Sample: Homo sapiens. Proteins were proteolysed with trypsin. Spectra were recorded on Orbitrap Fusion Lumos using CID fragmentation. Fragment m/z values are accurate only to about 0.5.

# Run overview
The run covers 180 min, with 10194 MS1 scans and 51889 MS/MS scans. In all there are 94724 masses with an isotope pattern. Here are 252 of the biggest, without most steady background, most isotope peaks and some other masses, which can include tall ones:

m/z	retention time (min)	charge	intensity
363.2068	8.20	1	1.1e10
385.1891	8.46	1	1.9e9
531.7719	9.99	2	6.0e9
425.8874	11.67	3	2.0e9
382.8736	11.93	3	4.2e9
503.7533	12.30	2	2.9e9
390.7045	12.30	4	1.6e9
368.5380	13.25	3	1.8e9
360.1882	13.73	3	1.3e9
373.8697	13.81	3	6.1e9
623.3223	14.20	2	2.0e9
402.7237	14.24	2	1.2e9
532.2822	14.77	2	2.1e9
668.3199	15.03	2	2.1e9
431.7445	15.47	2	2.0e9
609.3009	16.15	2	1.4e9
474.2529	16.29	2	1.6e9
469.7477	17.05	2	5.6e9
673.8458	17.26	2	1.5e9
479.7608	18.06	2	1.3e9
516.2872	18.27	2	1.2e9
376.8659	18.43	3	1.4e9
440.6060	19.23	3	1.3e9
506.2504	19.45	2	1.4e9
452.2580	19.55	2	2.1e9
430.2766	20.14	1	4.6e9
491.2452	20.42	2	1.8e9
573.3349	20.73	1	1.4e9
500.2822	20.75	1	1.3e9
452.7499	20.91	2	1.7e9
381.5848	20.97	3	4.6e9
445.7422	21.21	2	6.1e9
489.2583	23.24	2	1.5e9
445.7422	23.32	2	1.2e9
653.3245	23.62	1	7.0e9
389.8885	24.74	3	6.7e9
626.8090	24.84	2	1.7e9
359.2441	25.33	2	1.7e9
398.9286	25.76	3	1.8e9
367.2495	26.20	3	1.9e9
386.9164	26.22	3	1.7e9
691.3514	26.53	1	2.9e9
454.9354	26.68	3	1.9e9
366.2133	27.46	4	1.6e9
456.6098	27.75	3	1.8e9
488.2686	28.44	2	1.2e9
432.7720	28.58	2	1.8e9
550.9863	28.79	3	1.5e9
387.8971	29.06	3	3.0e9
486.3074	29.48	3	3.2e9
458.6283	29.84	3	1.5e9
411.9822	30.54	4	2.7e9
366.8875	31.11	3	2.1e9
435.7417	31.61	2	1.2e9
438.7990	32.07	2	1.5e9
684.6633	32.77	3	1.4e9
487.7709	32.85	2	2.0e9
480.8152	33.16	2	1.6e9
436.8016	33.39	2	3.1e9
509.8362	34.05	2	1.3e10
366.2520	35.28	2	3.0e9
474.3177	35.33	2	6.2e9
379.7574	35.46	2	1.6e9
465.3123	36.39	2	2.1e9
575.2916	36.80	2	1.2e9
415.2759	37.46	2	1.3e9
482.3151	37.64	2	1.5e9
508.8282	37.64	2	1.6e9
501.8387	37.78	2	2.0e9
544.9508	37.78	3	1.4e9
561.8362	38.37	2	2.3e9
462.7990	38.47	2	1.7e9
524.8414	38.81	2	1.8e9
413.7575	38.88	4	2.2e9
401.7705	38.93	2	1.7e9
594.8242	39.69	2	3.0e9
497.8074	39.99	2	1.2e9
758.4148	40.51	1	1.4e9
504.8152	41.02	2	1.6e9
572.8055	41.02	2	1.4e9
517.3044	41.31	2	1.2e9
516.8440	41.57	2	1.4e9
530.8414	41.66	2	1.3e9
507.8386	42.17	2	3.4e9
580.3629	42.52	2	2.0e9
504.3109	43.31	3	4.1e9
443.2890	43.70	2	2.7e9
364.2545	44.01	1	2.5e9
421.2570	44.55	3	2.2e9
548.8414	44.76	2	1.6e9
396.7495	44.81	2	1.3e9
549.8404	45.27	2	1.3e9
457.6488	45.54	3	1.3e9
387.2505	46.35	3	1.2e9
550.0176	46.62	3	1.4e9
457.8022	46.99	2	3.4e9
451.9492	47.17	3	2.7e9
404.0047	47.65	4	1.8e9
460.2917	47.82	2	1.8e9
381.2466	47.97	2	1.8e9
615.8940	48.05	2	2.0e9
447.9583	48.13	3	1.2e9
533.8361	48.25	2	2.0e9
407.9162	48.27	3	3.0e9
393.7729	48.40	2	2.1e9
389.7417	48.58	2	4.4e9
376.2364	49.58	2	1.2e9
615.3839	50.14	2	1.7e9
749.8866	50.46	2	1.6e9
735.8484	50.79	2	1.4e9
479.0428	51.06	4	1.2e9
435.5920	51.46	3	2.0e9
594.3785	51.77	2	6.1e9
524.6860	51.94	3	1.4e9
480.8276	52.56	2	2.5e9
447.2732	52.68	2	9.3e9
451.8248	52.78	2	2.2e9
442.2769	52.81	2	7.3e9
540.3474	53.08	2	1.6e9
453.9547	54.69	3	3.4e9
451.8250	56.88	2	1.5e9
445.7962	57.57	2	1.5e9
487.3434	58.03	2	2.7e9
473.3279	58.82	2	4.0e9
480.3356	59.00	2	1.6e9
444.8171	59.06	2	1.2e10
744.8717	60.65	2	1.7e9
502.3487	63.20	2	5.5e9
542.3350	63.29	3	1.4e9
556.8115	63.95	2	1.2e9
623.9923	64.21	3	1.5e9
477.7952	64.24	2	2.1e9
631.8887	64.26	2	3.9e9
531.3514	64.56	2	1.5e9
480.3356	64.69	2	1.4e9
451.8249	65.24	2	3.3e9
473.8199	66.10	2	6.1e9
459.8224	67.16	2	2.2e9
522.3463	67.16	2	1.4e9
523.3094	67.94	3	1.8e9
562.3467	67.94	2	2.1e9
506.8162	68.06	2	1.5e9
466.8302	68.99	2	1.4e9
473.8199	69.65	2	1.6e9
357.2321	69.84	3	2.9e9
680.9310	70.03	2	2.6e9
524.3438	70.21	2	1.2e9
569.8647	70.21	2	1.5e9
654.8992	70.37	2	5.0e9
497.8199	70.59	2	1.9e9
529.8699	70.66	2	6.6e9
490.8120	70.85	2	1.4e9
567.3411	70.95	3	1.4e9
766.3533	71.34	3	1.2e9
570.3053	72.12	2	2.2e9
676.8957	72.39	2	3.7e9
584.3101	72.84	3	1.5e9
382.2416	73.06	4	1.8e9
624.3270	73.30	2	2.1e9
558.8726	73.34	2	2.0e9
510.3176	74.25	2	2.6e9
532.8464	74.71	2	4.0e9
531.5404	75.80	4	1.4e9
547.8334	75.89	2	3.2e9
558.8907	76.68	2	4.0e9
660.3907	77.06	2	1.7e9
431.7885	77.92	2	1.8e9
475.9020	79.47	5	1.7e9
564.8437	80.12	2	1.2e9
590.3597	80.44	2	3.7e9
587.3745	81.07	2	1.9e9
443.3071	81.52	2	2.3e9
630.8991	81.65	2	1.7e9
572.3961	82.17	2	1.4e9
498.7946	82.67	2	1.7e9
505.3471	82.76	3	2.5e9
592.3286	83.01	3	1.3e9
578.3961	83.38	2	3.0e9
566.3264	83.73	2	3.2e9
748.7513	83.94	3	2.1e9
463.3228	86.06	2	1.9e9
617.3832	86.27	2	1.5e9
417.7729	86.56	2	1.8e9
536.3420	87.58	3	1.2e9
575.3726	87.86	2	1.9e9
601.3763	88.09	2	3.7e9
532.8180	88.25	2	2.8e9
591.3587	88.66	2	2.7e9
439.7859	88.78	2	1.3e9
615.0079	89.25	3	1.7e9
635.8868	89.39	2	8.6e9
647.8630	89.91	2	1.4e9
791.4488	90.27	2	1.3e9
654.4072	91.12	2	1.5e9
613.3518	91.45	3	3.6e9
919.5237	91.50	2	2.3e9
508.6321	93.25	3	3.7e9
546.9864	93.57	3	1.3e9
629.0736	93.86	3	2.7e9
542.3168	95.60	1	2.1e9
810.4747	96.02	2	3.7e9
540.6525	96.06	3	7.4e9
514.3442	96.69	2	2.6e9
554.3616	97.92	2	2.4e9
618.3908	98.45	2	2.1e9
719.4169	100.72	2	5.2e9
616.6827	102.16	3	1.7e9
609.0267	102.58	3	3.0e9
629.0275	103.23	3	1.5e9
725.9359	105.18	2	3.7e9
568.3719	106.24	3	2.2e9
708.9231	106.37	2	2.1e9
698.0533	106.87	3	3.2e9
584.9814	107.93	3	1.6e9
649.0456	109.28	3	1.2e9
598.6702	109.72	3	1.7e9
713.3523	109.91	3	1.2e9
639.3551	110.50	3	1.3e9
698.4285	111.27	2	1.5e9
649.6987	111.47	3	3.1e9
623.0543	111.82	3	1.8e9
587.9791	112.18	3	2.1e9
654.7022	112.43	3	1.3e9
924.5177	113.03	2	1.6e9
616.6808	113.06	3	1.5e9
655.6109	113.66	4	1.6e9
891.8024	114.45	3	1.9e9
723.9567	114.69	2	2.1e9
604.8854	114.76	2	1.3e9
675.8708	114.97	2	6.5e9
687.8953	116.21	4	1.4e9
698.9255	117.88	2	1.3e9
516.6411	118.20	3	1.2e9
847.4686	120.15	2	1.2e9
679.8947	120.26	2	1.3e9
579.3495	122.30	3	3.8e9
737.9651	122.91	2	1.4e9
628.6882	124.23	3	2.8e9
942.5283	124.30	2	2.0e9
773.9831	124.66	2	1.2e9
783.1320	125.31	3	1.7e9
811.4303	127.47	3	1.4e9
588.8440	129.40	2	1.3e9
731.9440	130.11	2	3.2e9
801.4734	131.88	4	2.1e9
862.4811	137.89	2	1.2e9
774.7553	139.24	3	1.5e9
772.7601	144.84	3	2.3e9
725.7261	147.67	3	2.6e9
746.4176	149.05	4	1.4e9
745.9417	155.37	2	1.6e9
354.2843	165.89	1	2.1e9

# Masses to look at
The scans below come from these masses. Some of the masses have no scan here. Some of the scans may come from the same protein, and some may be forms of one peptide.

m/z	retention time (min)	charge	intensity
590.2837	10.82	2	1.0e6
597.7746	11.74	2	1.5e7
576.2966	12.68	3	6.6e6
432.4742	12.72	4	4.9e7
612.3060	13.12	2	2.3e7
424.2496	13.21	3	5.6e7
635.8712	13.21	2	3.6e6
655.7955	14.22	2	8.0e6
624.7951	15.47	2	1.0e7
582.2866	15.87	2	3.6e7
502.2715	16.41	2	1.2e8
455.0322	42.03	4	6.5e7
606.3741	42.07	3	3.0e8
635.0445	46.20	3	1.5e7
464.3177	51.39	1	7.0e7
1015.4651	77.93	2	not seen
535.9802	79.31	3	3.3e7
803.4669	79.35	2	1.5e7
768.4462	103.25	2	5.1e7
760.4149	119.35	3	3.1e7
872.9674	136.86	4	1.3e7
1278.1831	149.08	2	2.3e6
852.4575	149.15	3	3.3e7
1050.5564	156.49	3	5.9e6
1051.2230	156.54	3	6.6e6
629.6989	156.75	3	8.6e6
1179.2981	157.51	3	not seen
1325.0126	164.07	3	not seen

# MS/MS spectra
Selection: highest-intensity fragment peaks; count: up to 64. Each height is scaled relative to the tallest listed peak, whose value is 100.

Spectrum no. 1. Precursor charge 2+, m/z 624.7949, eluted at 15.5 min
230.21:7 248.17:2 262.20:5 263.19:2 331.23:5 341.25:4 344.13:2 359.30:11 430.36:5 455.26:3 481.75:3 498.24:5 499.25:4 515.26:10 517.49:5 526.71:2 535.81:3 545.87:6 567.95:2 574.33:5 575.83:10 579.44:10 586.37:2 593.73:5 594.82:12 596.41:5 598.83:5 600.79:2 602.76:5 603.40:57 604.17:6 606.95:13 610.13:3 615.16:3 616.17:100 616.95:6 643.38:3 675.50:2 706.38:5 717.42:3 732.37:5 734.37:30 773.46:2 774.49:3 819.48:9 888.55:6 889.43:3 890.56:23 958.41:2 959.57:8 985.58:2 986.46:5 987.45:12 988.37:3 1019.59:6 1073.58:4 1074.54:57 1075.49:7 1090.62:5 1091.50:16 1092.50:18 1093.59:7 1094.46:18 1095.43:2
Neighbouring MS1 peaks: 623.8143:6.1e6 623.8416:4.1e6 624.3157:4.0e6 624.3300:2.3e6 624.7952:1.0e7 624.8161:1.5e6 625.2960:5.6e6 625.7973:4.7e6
Peak assignments:
331.23 → a1
359.30 → b1
430.36 → b2
515.26 → y5
517.49 → b3
574.33 → b4
616.17 → precursor-H2O^2+
675.50 → y6
732.37 → y7
734.37 → b5
819.48 → y8
888.55 → b7
889.43 → b7 13C
890.56 → y9
959.57 → b8
1074.54 → b9
1075.49 → b9 13C
Ranked matches:
1. [TMT6plex]-EASGC[Carbamidomethyl]PGADR [99%]
Source protein: Zinc finger protein 430 (ZNF430, Q9H8G1)

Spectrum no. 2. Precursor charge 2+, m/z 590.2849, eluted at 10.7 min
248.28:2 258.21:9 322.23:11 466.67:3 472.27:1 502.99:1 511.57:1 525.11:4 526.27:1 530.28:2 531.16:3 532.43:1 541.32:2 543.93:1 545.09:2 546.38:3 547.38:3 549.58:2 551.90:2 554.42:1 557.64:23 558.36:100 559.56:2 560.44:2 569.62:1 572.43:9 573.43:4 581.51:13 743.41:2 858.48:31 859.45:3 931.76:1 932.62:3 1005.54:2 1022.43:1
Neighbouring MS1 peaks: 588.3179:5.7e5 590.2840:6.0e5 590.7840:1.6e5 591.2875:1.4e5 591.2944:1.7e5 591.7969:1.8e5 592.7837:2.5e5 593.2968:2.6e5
Peak assignments:
322.23 → y2
581.51 → precursor-H2O^2+
743.41 → b4
858.48 → b5
859.45 → b5 13C
1005.54 → b6
Ranked matches:
1. [TMT6plex]-QQQEDM[Oxidation]R [90%]
Source protein: Protein PALS1 (PALS1, Q8N3R9)

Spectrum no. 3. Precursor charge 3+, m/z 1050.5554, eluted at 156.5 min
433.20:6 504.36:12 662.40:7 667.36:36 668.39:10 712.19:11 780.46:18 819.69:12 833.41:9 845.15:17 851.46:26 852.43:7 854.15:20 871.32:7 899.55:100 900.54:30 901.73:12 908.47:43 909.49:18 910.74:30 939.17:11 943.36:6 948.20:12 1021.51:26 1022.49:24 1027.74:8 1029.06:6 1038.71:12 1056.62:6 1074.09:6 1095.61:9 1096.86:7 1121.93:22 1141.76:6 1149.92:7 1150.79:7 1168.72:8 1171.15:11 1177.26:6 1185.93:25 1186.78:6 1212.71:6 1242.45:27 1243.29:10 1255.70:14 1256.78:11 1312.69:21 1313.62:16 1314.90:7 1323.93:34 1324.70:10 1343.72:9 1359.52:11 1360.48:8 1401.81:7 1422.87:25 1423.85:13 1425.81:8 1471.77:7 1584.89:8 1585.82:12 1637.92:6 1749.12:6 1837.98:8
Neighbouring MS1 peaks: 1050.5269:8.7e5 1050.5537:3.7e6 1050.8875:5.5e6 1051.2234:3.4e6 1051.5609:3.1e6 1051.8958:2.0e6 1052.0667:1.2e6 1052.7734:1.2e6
Peak assignments:
433.20 → y3
504.36 → y4
662.40 → b11^2+
667.36 → y5
668.39 → y5 13C
712.19 → b12^2+
780.46 → y6
819.69 → b15^2+
833.41 → y7-H2O
851.46 → y7
852.43 → y7 13C
854.15 → b16-H2O^2+
899.55 → b7
900.54 → b7 13C
908.47 → y8
909.49 → y8 13C
910.74 → b17-H2O^2+
939.17 → b18-H2O^2+
948.20 → b18^2+
1021.51 → y9
1095.61 → b9
1121.93 → b21^2+
1168.72 → y10
1185.93 → b23^2+
1242.45 → b24^2+
1255.70 → y11
1256.78 → y11 13C
1312.69 → y12
1313.62 → y12 13C
1314.90 → b25-H2O^2+
1323.93 → b25^2+
1359.52 → b26^2+
1422.87 → b12
1425.81 → y13
1637.92 → b15
1837.98 → b17
Ranked matches:
1. [TMT6plex]-ALEEAGVPVDLVGGTSIGSFIGALYAEER [99%]
Source protein: Patatin-like phospholipase domain-containing protein 6 (PNPLA6, Q8IY17)

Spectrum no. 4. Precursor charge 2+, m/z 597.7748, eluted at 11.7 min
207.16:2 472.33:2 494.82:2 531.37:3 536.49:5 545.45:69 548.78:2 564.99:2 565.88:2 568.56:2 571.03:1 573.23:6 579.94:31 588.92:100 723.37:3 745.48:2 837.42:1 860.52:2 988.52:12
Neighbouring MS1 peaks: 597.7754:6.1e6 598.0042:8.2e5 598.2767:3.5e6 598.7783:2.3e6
Peak assignments:
207.16 → y2
472.33 → b2
545.45 → a3
573.23 → b3
588.92 → precursor-H2O^2+
723.37 → y7
745.48 → b5
837.42 → y8
860.52 → b6
988.52 → b7
Ranked matches:
1. [TMT6plex]-QNTGDDQTS [99%]
Source protein: Golgi apparatus membrane protein TVP23 homolog B (TVP23B, Q9NYZ1)

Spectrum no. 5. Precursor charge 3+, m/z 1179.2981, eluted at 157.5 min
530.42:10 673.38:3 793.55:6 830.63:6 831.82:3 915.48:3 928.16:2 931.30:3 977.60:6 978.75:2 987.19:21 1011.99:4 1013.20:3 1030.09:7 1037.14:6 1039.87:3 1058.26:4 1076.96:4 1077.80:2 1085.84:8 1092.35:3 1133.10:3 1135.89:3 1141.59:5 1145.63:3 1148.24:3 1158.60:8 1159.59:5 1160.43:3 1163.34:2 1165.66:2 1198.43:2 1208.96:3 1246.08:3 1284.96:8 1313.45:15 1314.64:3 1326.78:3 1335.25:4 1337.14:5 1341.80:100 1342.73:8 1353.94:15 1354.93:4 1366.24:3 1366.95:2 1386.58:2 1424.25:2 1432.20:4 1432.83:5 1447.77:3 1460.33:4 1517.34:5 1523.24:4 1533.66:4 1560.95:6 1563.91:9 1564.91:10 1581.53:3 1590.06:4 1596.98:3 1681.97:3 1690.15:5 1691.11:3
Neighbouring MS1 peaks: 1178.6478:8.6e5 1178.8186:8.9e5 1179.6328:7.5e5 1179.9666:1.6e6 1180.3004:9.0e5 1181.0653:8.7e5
Peak assignments:
530.42 → a3
673.38 → b4
830.63 → y5
831.82 → y5 13C
915.48 → b6
928.16 → y15^2+
987.19 → b16^2+
1145.63 → y8-H2O
1198.43 → y20^2+
1353.94 → b23^2+
1432.20 → y24^2+
1460.33 → b25^2+
1563.91 → y12
1564.91 → y12 13C
1590.06 → y27^2+
1681.97 → b13
Ranked matches:
1. [TMT6plex]-QISDNQILLQELGPGDGIVMAFDNVLQK[TMT6plex], carrying a sodium ion in place of a proton (+21.982 Da) at an undetermined site [40%]
2. other [60%]
Source protein: Utrophin (UTRN, P46939), if the peptide is right

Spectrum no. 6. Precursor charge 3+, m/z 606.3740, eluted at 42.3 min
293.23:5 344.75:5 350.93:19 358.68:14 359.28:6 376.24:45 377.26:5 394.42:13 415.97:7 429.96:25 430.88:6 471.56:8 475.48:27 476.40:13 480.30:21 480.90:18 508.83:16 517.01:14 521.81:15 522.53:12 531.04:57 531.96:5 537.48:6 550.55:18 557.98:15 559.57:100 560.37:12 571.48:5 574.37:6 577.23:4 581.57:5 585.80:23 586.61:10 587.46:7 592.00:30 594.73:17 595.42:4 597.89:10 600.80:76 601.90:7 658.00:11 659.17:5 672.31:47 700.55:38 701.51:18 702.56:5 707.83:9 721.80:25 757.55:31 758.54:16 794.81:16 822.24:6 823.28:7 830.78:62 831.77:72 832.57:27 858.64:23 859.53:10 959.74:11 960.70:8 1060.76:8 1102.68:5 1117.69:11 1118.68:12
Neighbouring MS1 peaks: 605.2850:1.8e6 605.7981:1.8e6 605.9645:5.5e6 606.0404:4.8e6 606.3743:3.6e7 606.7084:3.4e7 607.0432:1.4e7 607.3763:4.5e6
Peak assignments:
350.93 → y4^2+
376.24 → y1
377.26 → y1 13C
394.42 → b3^2+
429.96 → y6^2+ or b4^2+
475.48 → y2
480.30 → y7^2+ or b5^2+
531.04 → b6^2+
550.55 → b7-H2O^2+
559.57 → b7^2+ or a1
600.80 → precursor-H2O^3+
672.31 → b9^2+
700.55 → y4
701.51 → y4 13C
721.80 → b10^2+
757.55 → y5
758.54 → y5 13C
858.64 → y6 or b4
959.74 → y7 or b5
1060.76 → b6
1117.69 → b7
Ranked matches:
1. [TMT6plex]-K[TMT6plex]EAATTGPQVK[TMT6plex] [99%]
Source protein: Zinc finger CCCH domain-containing protein 18 (ZC3H18, Q86VM9)

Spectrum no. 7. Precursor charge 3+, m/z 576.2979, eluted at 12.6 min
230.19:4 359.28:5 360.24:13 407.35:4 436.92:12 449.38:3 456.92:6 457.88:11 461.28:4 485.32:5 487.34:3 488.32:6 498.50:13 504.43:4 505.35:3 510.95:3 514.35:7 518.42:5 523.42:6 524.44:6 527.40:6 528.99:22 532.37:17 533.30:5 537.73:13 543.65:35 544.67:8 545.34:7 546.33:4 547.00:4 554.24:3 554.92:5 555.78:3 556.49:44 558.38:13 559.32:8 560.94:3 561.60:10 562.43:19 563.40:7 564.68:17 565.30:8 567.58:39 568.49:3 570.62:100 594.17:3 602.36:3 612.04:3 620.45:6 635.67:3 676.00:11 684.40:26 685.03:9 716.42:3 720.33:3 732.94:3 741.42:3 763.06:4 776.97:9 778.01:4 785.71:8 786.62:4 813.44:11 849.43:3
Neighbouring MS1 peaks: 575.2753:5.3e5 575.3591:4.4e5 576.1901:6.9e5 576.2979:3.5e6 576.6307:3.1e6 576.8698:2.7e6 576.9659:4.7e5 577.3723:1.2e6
Peak assignments:
359.28 → b1
360.24 → y3
407.35 → y8^2+
457.88 → b5^2+
485.32 → y9^2+
488.32 → b2
532.37 → y5
533.30 → y5 13C
570.62 → precursor-H2O^3+
602.36 → b3
620.45 → y11^2+
684.40 → b10^2+
716.42 → y7
776.97 → b12^2+
813.44 → y8
Ranked matches:
1. [TMT6plex]-EENRRPPSGDNAR [99%]
Source protein: Elongin-A (ELOA, Q14241)

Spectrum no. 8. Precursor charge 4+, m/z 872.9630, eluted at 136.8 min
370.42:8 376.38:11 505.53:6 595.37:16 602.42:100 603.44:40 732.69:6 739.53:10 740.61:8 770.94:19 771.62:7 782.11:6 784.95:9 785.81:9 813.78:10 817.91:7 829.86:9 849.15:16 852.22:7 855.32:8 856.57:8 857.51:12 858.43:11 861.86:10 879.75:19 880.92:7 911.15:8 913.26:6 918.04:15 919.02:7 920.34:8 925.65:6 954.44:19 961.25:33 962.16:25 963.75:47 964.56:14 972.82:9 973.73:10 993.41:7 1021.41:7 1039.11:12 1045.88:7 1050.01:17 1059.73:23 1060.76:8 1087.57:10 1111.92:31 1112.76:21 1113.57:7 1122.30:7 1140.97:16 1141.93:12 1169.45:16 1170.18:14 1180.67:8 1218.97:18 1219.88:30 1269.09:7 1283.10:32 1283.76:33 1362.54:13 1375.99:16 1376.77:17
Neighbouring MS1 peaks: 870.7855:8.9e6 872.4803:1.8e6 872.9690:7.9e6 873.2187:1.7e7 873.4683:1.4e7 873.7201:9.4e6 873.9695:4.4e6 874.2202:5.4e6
Peak assignments:
370.42 → y4^2+
376.38 → y1
505.53 → y2
602.42 → y3
603.44 → y3 13C
732.69 → b4
739.53 → y4
784.95 → y11^2+
813.78 → y16^3+
857.51 → y17^3+ or y12-H2O^2+
879.75 → b11^2+
925.65 → y5
961.25 → b12^2+
1140.97 → b15^2+
1169.45 → b16^2+
1180.67 → b8
1218.97 → b17^2+
1219.88 → y16^2+
1283.10 → b18^2+
1375.99 → b19^2+
Ranked matches:
1. [TMT6plex]-IEFISTMEGYK[TMT6plex]YPVYGVQWHPEK[TMT6plex] [90%]
Source protein: Gamma-glutamyl hydrolase (GGH, Q92820)

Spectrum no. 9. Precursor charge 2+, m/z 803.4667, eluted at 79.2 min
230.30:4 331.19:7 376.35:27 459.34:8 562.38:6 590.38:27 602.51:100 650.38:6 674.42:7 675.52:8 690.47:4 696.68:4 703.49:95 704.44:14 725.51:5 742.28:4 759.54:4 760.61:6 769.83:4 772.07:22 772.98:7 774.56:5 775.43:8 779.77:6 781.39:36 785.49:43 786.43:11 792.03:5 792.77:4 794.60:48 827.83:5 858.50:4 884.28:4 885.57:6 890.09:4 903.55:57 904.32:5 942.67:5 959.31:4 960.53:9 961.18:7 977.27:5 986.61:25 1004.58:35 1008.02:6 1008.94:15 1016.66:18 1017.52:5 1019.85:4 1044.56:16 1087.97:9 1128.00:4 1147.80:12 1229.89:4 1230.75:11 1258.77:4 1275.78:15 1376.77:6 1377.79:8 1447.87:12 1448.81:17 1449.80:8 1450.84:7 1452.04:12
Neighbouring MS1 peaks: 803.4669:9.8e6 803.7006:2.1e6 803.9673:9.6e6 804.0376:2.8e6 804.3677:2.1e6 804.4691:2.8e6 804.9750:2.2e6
Peak assignments:
331.19 → b1
376.35 → y1
459.34 → b2
562.38 → a3
590.38 → b3
602.51 → y3
675.52 → a4
703.49 → y4 or b4
774.56 → a5
785.49 → b5-NH3
786.43 → b5-NH3 13C
794.60 → precursor-H2O^2+
903.55 → y6
986.61 → b7-H2O
1004.58 → b7
1016.66 → y7
1017.52 → y7 13C
1147.80 → y8
1230.75 → b9
1258.77 → y9-NH3
1275.78 → y9
Ranked matches:
1. [TMT6plex]-TQMLVTTPEK[TMT6plex] [99%]
Source protein: Activating signal cointegrator 1 complex subunit 3 (ASCC3, Q8N3C0)

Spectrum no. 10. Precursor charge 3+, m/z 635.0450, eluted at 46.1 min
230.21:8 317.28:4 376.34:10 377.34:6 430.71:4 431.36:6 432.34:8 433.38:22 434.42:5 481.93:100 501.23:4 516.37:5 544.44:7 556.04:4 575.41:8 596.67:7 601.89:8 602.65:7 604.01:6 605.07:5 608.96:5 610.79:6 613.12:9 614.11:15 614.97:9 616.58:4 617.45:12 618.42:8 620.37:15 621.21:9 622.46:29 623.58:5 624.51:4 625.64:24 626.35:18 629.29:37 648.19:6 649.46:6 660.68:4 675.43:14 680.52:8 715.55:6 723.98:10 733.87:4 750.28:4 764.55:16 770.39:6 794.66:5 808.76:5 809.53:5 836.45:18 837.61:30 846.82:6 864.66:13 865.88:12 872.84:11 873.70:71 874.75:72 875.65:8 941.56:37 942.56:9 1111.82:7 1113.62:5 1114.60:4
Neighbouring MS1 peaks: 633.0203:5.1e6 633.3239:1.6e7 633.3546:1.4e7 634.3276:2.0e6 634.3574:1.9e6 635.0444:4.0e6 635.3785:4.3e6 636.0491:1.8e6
Peak assignments:
376.34 → y1
431.36 → y4^2+
481.93 → y5^2+
544.44 → b4
629.29 → precursor-H2O^3+
680.52 → y9^2+
723.98 → y10^2+
764.55 → b12^2+
941.56 → b8
942.56 → b8 13C
Ranked matches:
1. [TMT6plex]-GGLSPANDTGAK[TMT6plex]K[TMT6plex] [99%]
Source protein: Glycylpeptide N-tetradecanoyltransferase 1 (NMT1, P30419)

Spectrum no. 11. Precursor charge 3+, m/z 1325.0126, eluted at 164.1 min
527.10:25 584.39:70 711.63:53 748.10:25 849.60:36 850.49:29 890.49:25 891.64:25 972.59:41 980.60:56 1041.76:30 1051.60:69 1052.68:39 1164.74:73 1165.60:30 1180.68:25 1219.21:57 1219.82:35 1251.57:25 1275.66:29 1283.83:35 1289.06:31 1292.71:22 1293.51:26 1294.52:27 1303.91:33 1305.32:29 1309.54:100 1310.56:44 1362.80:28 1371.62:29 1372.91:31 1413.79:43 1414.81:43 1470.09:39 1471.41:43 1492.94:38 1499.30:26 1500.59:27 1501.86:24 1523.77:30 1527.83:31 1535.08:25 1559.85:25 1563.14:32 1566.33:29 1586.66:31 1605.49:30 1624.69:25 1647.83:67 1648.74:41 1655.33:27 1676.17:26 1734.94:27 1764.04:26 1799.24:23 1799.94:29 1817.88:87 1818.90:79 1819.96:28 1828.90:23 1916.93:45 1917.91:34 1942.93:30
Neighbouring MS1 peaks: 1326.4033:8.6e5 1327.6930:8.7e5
Peak assignments:
584.39 → y3
849.60 → b6
890.49 → b15^2+
980.60 → b7
1041.76 → y7
1051.60 → b8
1052.68 → b8 13C
1164.74 → b9
1165.60 → b9 13C
1275.66 → b10-NH3
1292.71 → b10
1371.62 → y10
1492.94 → b12
1500.59 → y11
1647.83 → y12
1648.74 → y12 13C
1799.24 → b31^2+
1799.94 → y14-H2O
1817.88 → y14
1818.90 → y14 13C
1916.93 → y15
1917.91 → y15 13C
1942.93 → b16
Ranked matches:
1. [TMT6plex]-FQSSAVMALQEASEAYLVGLFEDTNLC[Carbamidomethyl]AIHAK[TMT6plex] selected as M+1 [85%]
2. [TMT6plex]-FQSSAVMALQEASEAYLVGLFEDTN[Deamidated]LC[Carbamidomethyl]AIHAK[TMT6plex] [5%]
Source protein: Histone H3.2 (H3C15, Q71DI3)

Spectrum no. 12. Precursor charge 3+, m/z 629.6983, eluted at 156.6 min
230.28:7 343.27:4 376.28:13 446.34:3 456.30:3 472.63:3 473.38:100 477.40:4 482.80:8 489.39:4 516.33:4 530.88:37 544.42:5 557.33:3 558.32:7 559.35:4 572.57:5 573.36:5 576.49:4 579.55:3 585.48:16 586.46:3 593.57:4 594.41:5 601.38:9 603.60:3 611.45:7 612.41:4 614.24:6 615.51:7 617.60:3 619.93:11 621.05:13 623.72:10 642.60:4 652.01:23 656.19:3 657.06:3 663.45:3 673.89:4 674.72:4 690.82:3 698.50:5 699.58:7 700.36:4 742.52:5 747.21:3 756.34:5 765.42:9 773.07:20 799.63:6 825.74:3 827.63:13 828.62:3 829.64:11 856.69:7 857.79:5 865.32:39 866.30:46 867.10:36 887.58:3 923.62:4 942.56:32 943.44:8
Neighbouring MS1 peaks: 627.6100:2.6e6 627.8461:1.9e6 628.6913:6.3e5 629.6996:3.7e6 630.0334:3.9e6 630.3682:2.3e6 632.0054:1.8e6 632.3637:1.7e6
Peak assignments:
343.27 → b1
376.28 → y1
456.30 → b2
489.39 → y2
530.88 → y7^2+
576.49 → y3
585.48 → b3
586.46 → b3 13C
623.72 → precursor-H2O^3+
652.01 → y9^2+
663.45 → y4
698.50 → b4
773.07 → y11^2+
827.63 → b5
828.62 → b5 13C
923.62 → y6
Ranked matches:
1. [TMT6plex]-ILEIEDLFSSLK[TMT6plex] with a sodium ion in place of a proton (+21.982 Da) (unlocalised) [90%]
Source protein: Protein PALS1 (PALS1, Q8N3R9)

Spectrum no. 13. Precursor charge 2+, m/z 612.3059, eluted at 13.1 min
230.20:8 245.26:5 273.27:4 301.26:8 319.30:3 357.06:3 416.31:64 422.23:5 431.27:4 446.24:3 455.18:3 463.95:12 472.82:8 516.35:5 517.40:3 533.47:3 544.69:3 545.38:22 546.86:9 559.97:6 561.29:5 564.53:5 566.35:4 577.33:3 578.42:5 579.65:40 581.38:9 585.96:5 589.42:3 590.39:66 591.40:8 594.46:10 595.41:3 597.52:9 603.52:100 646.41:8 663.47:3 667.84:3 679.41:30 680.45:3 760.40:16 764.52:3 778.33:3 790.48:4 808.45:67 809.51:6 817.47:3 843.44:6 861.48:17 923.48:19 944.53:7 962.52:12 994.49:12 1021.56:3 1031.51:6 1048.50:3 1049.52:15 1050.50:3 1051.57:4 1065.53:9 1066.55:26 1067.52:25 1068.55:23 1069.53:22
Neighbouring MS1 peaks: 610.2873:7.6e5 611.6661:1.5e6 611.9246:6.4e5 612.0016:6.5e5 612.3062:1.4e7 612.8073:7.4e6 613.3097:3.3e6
Peak assignments:
245.26 → y2-NH3
273.27 → a1
301.26 → b1
416.31 → b2
446.24 → y4-H2O
545.38 → b3
561.29 → y5-NH3
578.42 → y5
603.52 → precursor-H2O^2+
646.41 → b4
679.41 → y6
680.45 → y6 13C
760.40 → b5
790.48 → y7-H2O
808.45 → y7
809.51 → y7 13C
843.44 → b6-H2O
861.48 → b6
923.48 → y8
944.53 → b7-H2O
962.52 → b7
1021.56 → a8
1031.51 → b8-H2O
1049.52 → b8
1050.50 → b8 13C
Ranked matches:
1. [TMT6plex]-ADETNTTSR [99%]
Source protein: MAP7 domain-containing protein 3 (MAP7D3, Q8IWC1)

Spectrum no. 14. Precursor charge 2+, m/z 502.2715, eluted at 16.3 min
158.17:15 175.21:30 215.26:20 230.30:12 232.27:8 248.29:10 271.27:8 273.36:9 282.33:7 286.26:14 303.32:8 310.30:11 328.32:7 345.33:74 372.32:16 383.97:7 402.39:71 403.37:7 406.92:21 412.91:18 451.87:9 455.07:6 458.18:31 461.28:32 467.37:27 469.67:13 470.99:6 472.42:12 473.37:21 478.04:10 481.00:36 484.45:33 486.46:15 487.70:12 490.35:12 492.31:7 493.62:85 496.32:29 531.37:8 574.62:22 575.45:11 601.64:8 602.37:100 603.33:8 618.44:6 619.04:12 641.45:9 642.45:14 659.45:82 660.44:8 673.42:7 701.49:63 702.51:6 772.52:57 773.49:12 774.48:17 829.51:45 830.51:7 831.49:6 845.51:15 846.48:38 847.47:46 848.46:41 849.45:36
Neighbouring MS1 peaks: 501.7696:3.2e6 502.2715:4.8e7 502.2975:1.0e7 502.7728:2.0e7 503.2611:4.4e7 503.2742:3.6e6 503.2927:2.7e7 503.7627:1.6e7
Peak assignments:
158.17 → y1-NH3
175.21 → y1
215.26 → y2-NH3
232.27 → y2
286.26 → y3-NH3
303.32 → y3
345.33 → b1
402.39 → y4
403.37 → y4 13C
473.37 → b2
493.62 → precursor-H2O^2+
531.37 → y5
602.37 → b3
603.33 → b3 13C
641.45 → y6-H2O
642.45 → y6-NH3
659.45 → y6
660.44 → y6 13C
673.42 → a4
701.49 → b4
702.51 → b4 13C
772.52 → b5
773.49 → b5 13C
829.51 → b6
830.51 → b6 13C
Ranked matches:
1. [TMT6plex]-DQEVAGR [99%]
Source protein: Protein PALS1 (PALS1, Q8N3R9)

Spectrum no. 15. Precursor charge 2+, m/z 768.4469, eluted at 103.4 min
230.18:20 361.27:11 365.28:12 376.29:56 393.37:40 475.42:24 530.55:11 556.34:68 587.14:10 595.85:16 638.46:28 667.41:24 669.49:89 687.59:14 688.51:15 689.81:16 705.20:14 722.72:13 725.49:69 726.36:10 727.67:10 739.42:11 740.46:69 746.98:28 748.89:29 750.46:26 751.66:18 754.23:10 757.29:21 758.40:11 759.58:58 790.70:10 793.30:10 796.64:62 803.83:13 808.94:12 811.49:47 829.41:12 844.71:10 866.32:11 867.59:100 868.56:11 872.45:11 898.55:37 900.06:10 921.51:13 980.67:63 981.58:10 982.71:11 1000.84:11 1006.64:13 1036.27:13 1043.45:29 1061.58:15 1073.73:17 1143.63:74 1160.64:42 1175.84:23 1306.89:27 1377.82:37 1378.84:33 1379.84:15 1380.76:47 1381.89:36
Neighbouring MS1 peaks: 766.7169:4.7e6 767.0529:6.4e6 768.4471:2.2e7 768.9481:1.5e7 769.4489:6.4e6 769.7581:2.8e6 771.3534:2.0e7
Peak assignments:
365.28 → a1
376.29 → y1
393.37 → b1
475.42 → y2
556.34 → b2
638.46 → y3
669.49 → b3
725.49 → y4
726.36 → y4 13C
740.46 → b4
759.58 → precursor-H2O^2+
796.64 → y5
811.49 → b5
867.59 → y6
868.56 → y6 13C
898.55 → b6
980.67 → y7
981.58 → y7 13C
1061.58 → b7
1143.63 → y8
1160.64 → b8
Ranked matches:
1. [TMT6plex]-YYIAASYVK[TMT6plex] [99%]
Source protein: Gamma-glutamyl hydrolase (GGH, Q92820)

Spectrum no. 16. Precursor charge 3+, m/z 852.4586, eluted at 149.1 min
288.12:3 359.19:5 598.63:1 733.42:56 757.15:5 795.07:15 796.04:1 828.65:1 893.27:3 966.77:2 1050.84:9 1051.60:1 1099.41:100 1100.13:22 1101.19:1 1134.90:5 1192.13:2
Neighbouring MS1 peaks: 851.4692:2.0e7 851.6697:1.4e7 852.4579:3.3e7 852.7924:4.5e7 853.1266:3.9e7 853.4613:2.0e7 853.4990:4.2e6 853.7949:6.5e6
Peak assignments:
288.12 → b2
359.19 → b3
733.42 → y2
757.15 → y16^3+
795.07 → y17^3+
893.27 → y11^2+
966.77 → y12^2+
1050.84 → y14^2+
1099.41 → y15^2+
1134.90 → y16^2+
Ranked matches:
1. [Acetyl]-MNAPPAFESFLLFEGEK[TMT6plex]K[TMT6plex] [99%]
Source protein: DNA-directed RNA polymerase II subunit RPB11-a (POLR2J, P52435)

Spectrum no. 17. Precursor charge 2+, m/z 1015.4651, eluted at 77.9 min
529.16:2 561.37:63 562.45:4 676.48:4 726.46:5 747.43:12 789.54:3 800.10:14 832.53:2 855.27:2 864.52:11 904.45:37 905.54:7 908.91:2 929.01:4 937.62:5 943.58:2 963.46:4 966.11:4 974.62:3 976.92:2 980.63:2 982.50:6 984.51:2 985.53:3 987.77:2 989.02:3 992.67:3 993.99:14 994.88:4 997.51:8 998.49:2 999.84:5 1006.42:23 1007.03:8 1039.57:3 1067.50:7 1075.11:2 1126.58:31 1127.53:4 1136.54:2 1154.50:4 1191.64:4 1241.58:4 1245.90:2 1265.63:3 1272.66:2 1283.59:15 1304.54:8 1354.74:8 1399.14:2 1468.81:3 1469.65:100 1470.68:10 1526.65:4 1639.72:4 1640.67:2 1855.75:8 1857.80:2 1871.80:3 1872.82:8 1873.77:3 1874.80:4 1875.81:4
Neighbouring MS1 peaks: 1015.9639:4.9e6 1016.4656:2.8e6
Peak assignments:
561.37 → y5
562.45 → y5 13C
676.48 → y6
747.43 → y7
789.54 → b4
800.10 → y12^2+
864.52 → y13^2+
904.45 → b5
905.54 → b5 13C
963.46 → y9
1006.42 → precursor-H2O^2+
1039.57 → a6
1067.50 → b6
1126.58 → y10
1127.53 → y10 13C
1136.54 → b7-H2O
1154.50 → b7
1241.58 → y11
1265.63 → b8-H2O
1283.59 → b8
1354.74 → b9
1469.65 → b10
1470.68 → b10 13C
1526.65 → b11
1639.72 → b12
1640.67 → b12 13C
1855.75 → b14
Ranked matches:
1. [Acetyl]-MEEK[TMT6plex]DYSEADGLSER [99%]
Source protein: Band 4.1-like protein 1 (EPB41L1, Q9H4G0)

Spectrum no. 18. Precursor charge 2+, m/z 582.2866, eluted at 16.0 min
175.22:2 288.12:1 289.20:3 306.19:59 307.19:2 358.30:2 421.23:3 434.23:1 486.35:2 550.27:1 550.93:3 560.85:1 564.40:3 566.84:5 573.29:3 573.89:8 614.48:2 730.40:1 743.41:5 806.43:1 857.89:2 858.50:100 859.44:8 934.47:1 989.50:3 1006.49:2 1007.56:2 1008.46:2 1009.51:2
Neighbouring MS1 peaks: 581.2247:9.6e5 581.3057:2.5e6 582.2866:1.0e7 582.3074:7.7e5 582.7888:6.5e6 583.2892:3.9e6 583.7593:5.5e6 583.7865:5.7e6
Relative to scan 2, the neutral mass is about 16.00 Da lighter. Recurring here: that scan's b4 and b5. Shifted by that mass: scan 2's b6 to 989.50, y2 to 306.19.
Peak assignments:
175.22 → y1
289.20 → y2-NH3
306.19 → y2
358.30 → b1
421.23 → y3
486.35 → b2
573.29 → precursor-H2O^2+
743.41 → b4
858.50 → b5
859.44 → b5 13C
989.50 → b6
Ranked matches:
1. [TMT6plex]-QQQEDMR [99%]
Source protein: Protein PALS1 (PALS1, Q8N3R9)

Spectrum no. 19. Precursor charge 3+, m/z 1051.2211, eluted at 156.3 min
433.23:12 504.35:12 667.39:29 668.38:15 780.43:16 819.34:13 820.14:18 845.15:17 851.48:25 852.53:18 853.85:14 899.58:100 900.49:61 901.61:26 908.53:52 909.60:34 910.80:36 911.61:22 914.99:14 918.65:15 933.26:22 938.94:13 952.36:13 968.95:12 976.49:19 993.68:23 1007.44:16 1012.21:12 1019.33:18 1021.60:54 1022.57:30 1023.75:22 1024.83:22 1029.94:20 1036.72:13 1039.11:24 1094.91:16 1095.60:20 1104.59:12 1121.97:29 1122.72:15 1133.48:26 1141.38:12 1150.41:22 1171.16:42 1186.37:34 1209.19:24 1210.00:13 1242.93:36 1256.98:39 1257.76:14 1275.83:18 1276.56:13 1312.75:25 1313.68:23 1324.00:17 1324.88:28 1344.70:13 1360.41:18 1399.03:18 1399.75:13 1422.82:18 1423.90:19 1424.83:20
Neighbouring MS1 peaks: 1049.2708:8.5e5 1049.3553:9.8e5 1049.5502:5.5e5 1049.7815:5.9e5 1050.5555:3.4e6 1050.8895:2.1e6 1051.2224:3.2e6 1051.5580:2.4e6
Peak assignments:
433.23 → y3
504.35 → y4
667.39 → y5
668.38 → y5 13C
780.43 → y6
851.48 → y7
899.58 → b7
900.49 → b7 13C
908.53 → y8
909.60 → y8 13C
910.80 → b17-H2O^2+
1021.60 → y9
1022.57 → y9 13C
1095.60 → b9
1121.97 → b21^2+
1141.38 → b22-H2O^2+
1150.41 → b22^2+
1312.75 → y12
1313.68 → y12 13C
1324.00 → b25^2+
1422.82 → b12
1423.90 → b27^2+
Ranked matches:
1. [TMT6plex]-ALEEAGVPVDLVGGTSIGSFIGALYAEER selected as M+2 [90%]
Source protein: Patatin-like phospholipase domain-containing protein 6 (PNPLA6, Q8IY17)

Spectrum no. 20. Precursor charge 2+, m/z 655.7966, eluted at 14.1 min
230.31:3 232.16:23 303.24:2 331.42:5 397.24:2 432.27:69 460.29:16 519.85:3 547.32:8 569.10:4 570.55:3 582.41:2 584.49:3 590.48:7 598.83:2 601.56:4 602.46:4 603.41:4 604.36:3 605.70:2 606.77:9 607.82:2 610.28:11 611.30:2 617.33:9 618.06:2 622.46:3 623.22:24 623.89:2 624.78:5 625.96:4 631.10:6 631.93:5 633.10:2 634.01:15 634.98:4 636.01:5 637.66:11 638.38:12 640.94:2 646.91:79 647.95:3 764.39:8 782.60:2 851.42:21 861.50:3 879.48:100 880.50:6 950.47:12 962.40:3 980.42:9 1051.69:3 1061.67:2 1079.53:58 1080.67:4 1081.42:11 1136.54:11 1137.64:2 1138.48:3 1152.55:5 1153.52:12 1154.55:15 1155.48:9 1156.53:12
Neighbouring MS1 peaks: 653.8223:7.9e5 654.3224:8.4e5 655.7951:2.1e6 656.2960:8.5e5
Peak assignments:
232.16 → y2
303.24 → a1
331.42 → b1
432.27 → y4 or a2
460.29 → b2
604.36 → b4
646.91 → precursor-H2O^2+
764.39 → y7 or b5
851.42 → y8
861.50 → b6-H2O
879.48 → b6
880.50 → b6 13C
950.47 → b7
962.40 → y9-H2O
980.42 → y9
1079.53 → b8
1080.67 → b8 13C
1136.54 → b9
1137.64 → b9 13C
Ranked matches:
1. [TMT6plex]-TESGC[Carbamidomethyl]DAEGR [99%]
Source protein: Killer cell lectin-like receptor subfamily G member 2 (KLRG2, A4D1S0)

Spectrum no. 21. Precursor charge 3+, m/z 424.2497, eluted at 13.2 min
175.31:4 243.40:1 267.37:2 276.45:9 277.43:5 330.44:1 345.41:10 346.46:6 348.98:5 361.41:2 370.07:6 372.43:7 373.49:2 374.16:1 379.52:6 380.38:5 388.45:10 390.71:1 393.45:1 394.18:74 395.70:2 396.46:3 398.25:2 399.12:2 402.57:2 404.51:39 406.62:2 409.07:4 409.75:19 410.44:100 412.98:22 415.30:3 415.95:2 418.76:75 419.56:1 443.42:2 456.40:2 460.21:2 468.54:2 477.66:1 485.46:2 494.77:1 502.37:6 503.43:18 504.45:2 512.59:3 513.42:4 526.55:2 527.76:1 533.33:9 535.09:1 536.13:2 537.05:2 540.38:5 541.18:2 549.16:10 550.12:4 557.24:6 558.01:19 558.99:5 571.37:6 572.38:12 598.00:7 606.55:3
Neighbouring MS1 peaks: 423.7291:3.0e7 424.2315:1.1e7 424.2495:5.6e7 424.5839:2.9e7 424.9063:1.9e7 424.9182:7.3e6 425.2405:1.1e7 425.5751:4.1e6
Peak assignments:
345.41 → y5^2+
394.18 → y6^2+
409.75 → b5-NH3^2+ or b5-H2O^2+
533.33 → y4
549.16 → b7^2+
Ranked matches:
1. [TMT6plex]-VRPRPTC[Carbamidomethyl]R [85%]
2. other [15%]
Source protein: Zinc finger CCCH domain-containing protein 18 (ZC3H18, Q86VM9)

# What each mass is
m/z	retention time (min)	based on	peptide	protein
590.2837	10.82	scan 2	[TMT6plex]-QQQEDM[Oxidation]R	PALS1
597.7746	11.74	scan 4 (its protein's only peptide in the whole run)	[TMT6plex]-QNTGDDQTS	TVP23B (rests on one peptide)
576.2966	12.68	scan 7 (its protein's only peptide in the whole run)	[TMT6plex]-EENRRPPSGDNAR	ELOA (rests on one peptide)
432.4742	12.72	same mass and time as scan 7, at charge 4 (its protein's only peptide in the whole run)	[TMT6plex]-EENRRPPSGDNAR	ELOA (rests on one peptide)
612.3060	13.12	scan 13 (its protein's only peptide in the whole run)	[TMT6plex]-ADETNTTSR	MAP7D3 (rests on one peptide)
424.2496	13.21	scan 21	[TMT6plex]-VRPRPTC[Carbamidomethyl]R	ZC3H18
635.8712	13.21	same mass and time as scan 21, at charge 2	[TMT6plex]-VRPRPTC[Carbamidomethyl]R	ZC3H18
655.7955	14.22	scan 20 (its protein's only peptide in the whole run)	[TMT6plex]-TESGC[Carbamidomethyl]DAEGR	KLRG2 (rests on one peptide)
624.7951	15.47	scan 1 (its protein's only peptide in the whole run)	[TMT6plex]-EASGC[Carbamidomethyl]PGADR	ZNF430 (rests on one peptide)
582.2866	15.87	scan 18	[TMT6plex]-QQQEDMR	PALS1
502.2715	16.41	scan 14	[TMT6plex]-DQEVAGR	PALS1
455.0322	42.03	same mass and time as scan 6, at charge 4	[TMT6plex]-K[TMT6plex]EAATTGPQVK[TMT6plex]	ZC3H18
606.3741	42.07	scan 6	[TMT6plex]-K[TMT6plex]EAATTGPQVK[TMT6plex]	ZC3H18
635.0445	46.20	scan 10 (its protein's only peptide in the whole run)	[TMT6plex]-GGLSPANDTGAK[TMT6plex]K[TMT6plex]	NMT1 (rests on one peptide)
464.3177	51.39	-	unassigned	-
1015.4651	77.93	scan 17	[Acetyl]-MEEK[TMT6plex]DYSEADGLSER	EPB41L1
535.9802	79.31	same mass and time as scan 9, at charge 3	[TMT6plex]-TQMLVTTPEK[TMT6plex]	ASCC3
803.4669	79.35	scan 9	[TMT6plex]-TQMLVTTPEK[TMT6plex]	ASCC3
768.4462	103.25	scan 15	[TMT6plex]-YYIAASYVK[TMT6plex]	GGH
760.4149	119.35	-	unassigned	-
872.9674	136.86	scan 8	[TMT6plex]-IEFISTMEGYK[TMT6plex]YPVYGVQWHPEK[TMT6plex]	GGH
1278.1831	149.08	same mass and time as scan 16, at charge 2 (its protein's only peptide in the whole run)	[Acetyl]-MNAPPAFESFLLFEGEK[TMT6plex]K[TMT6plex]	POLR2J (rests on one peptide)
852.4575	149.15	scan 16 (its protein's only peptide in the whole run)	[Acetyl]-MNAPPAFESFLLFEGEK[TMT6plex]K[TMT6plex]	POLR2J (rests on one peptide)
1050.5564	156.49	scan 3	[TMT6plex]-ALEEAGVPVDLVGGTSIGSFIGALYAEER	PNPLA6
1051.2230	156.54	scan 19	[TMT6plex]-ALEEAGVPVDLVGGTSIGSFIGALYAEER selected as M+2	PNPLA6
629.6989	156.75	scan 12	[TMT6plex]-ILEIEDLFSSLK[TMT6plex] with a sodium ion in place of a proton (+21.982 Da); the site is not settled	PALS1
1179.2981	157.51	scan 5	[TMT6plex]-QISDNQILLQELGPGDGIVMAFDNVLQK[TMT6plex] + a sodium ion in place of a proton (+21.982 Da) (site open) (only a guess)	UTRN, if the peptide is right
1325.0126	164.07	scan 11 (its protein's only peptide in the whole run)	[TMT6plex]-FQSSAVMALQEASEAYLVGLFEDTNLC[Carbamidomethyl]AIHAK[TMT6plex] selected as M+1 (modification uncertain)	H3C15 (rests on one peptide)

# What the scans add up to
- Scans 2, 12, 14 and 18: 3 peptides of Protein PALS1 (PALS1, Q8N3R9). These scans cover residues 61-67, 121-132 and 520-526 of its 675 residues.
- Scans 6 and 21: 2 peptides of Zinc finger CCCH domain-containing protein 18 (ZC3H18, Q86VM9). These scans cover residues 218-225 and 500-510 of its 953 residues.
- Scans 8 and 15: 2 peptides of Gamma-glutamyl hydrolase (GGH, Q92820). These scans cover residues 54-62 and 225-247 of its 318 residues.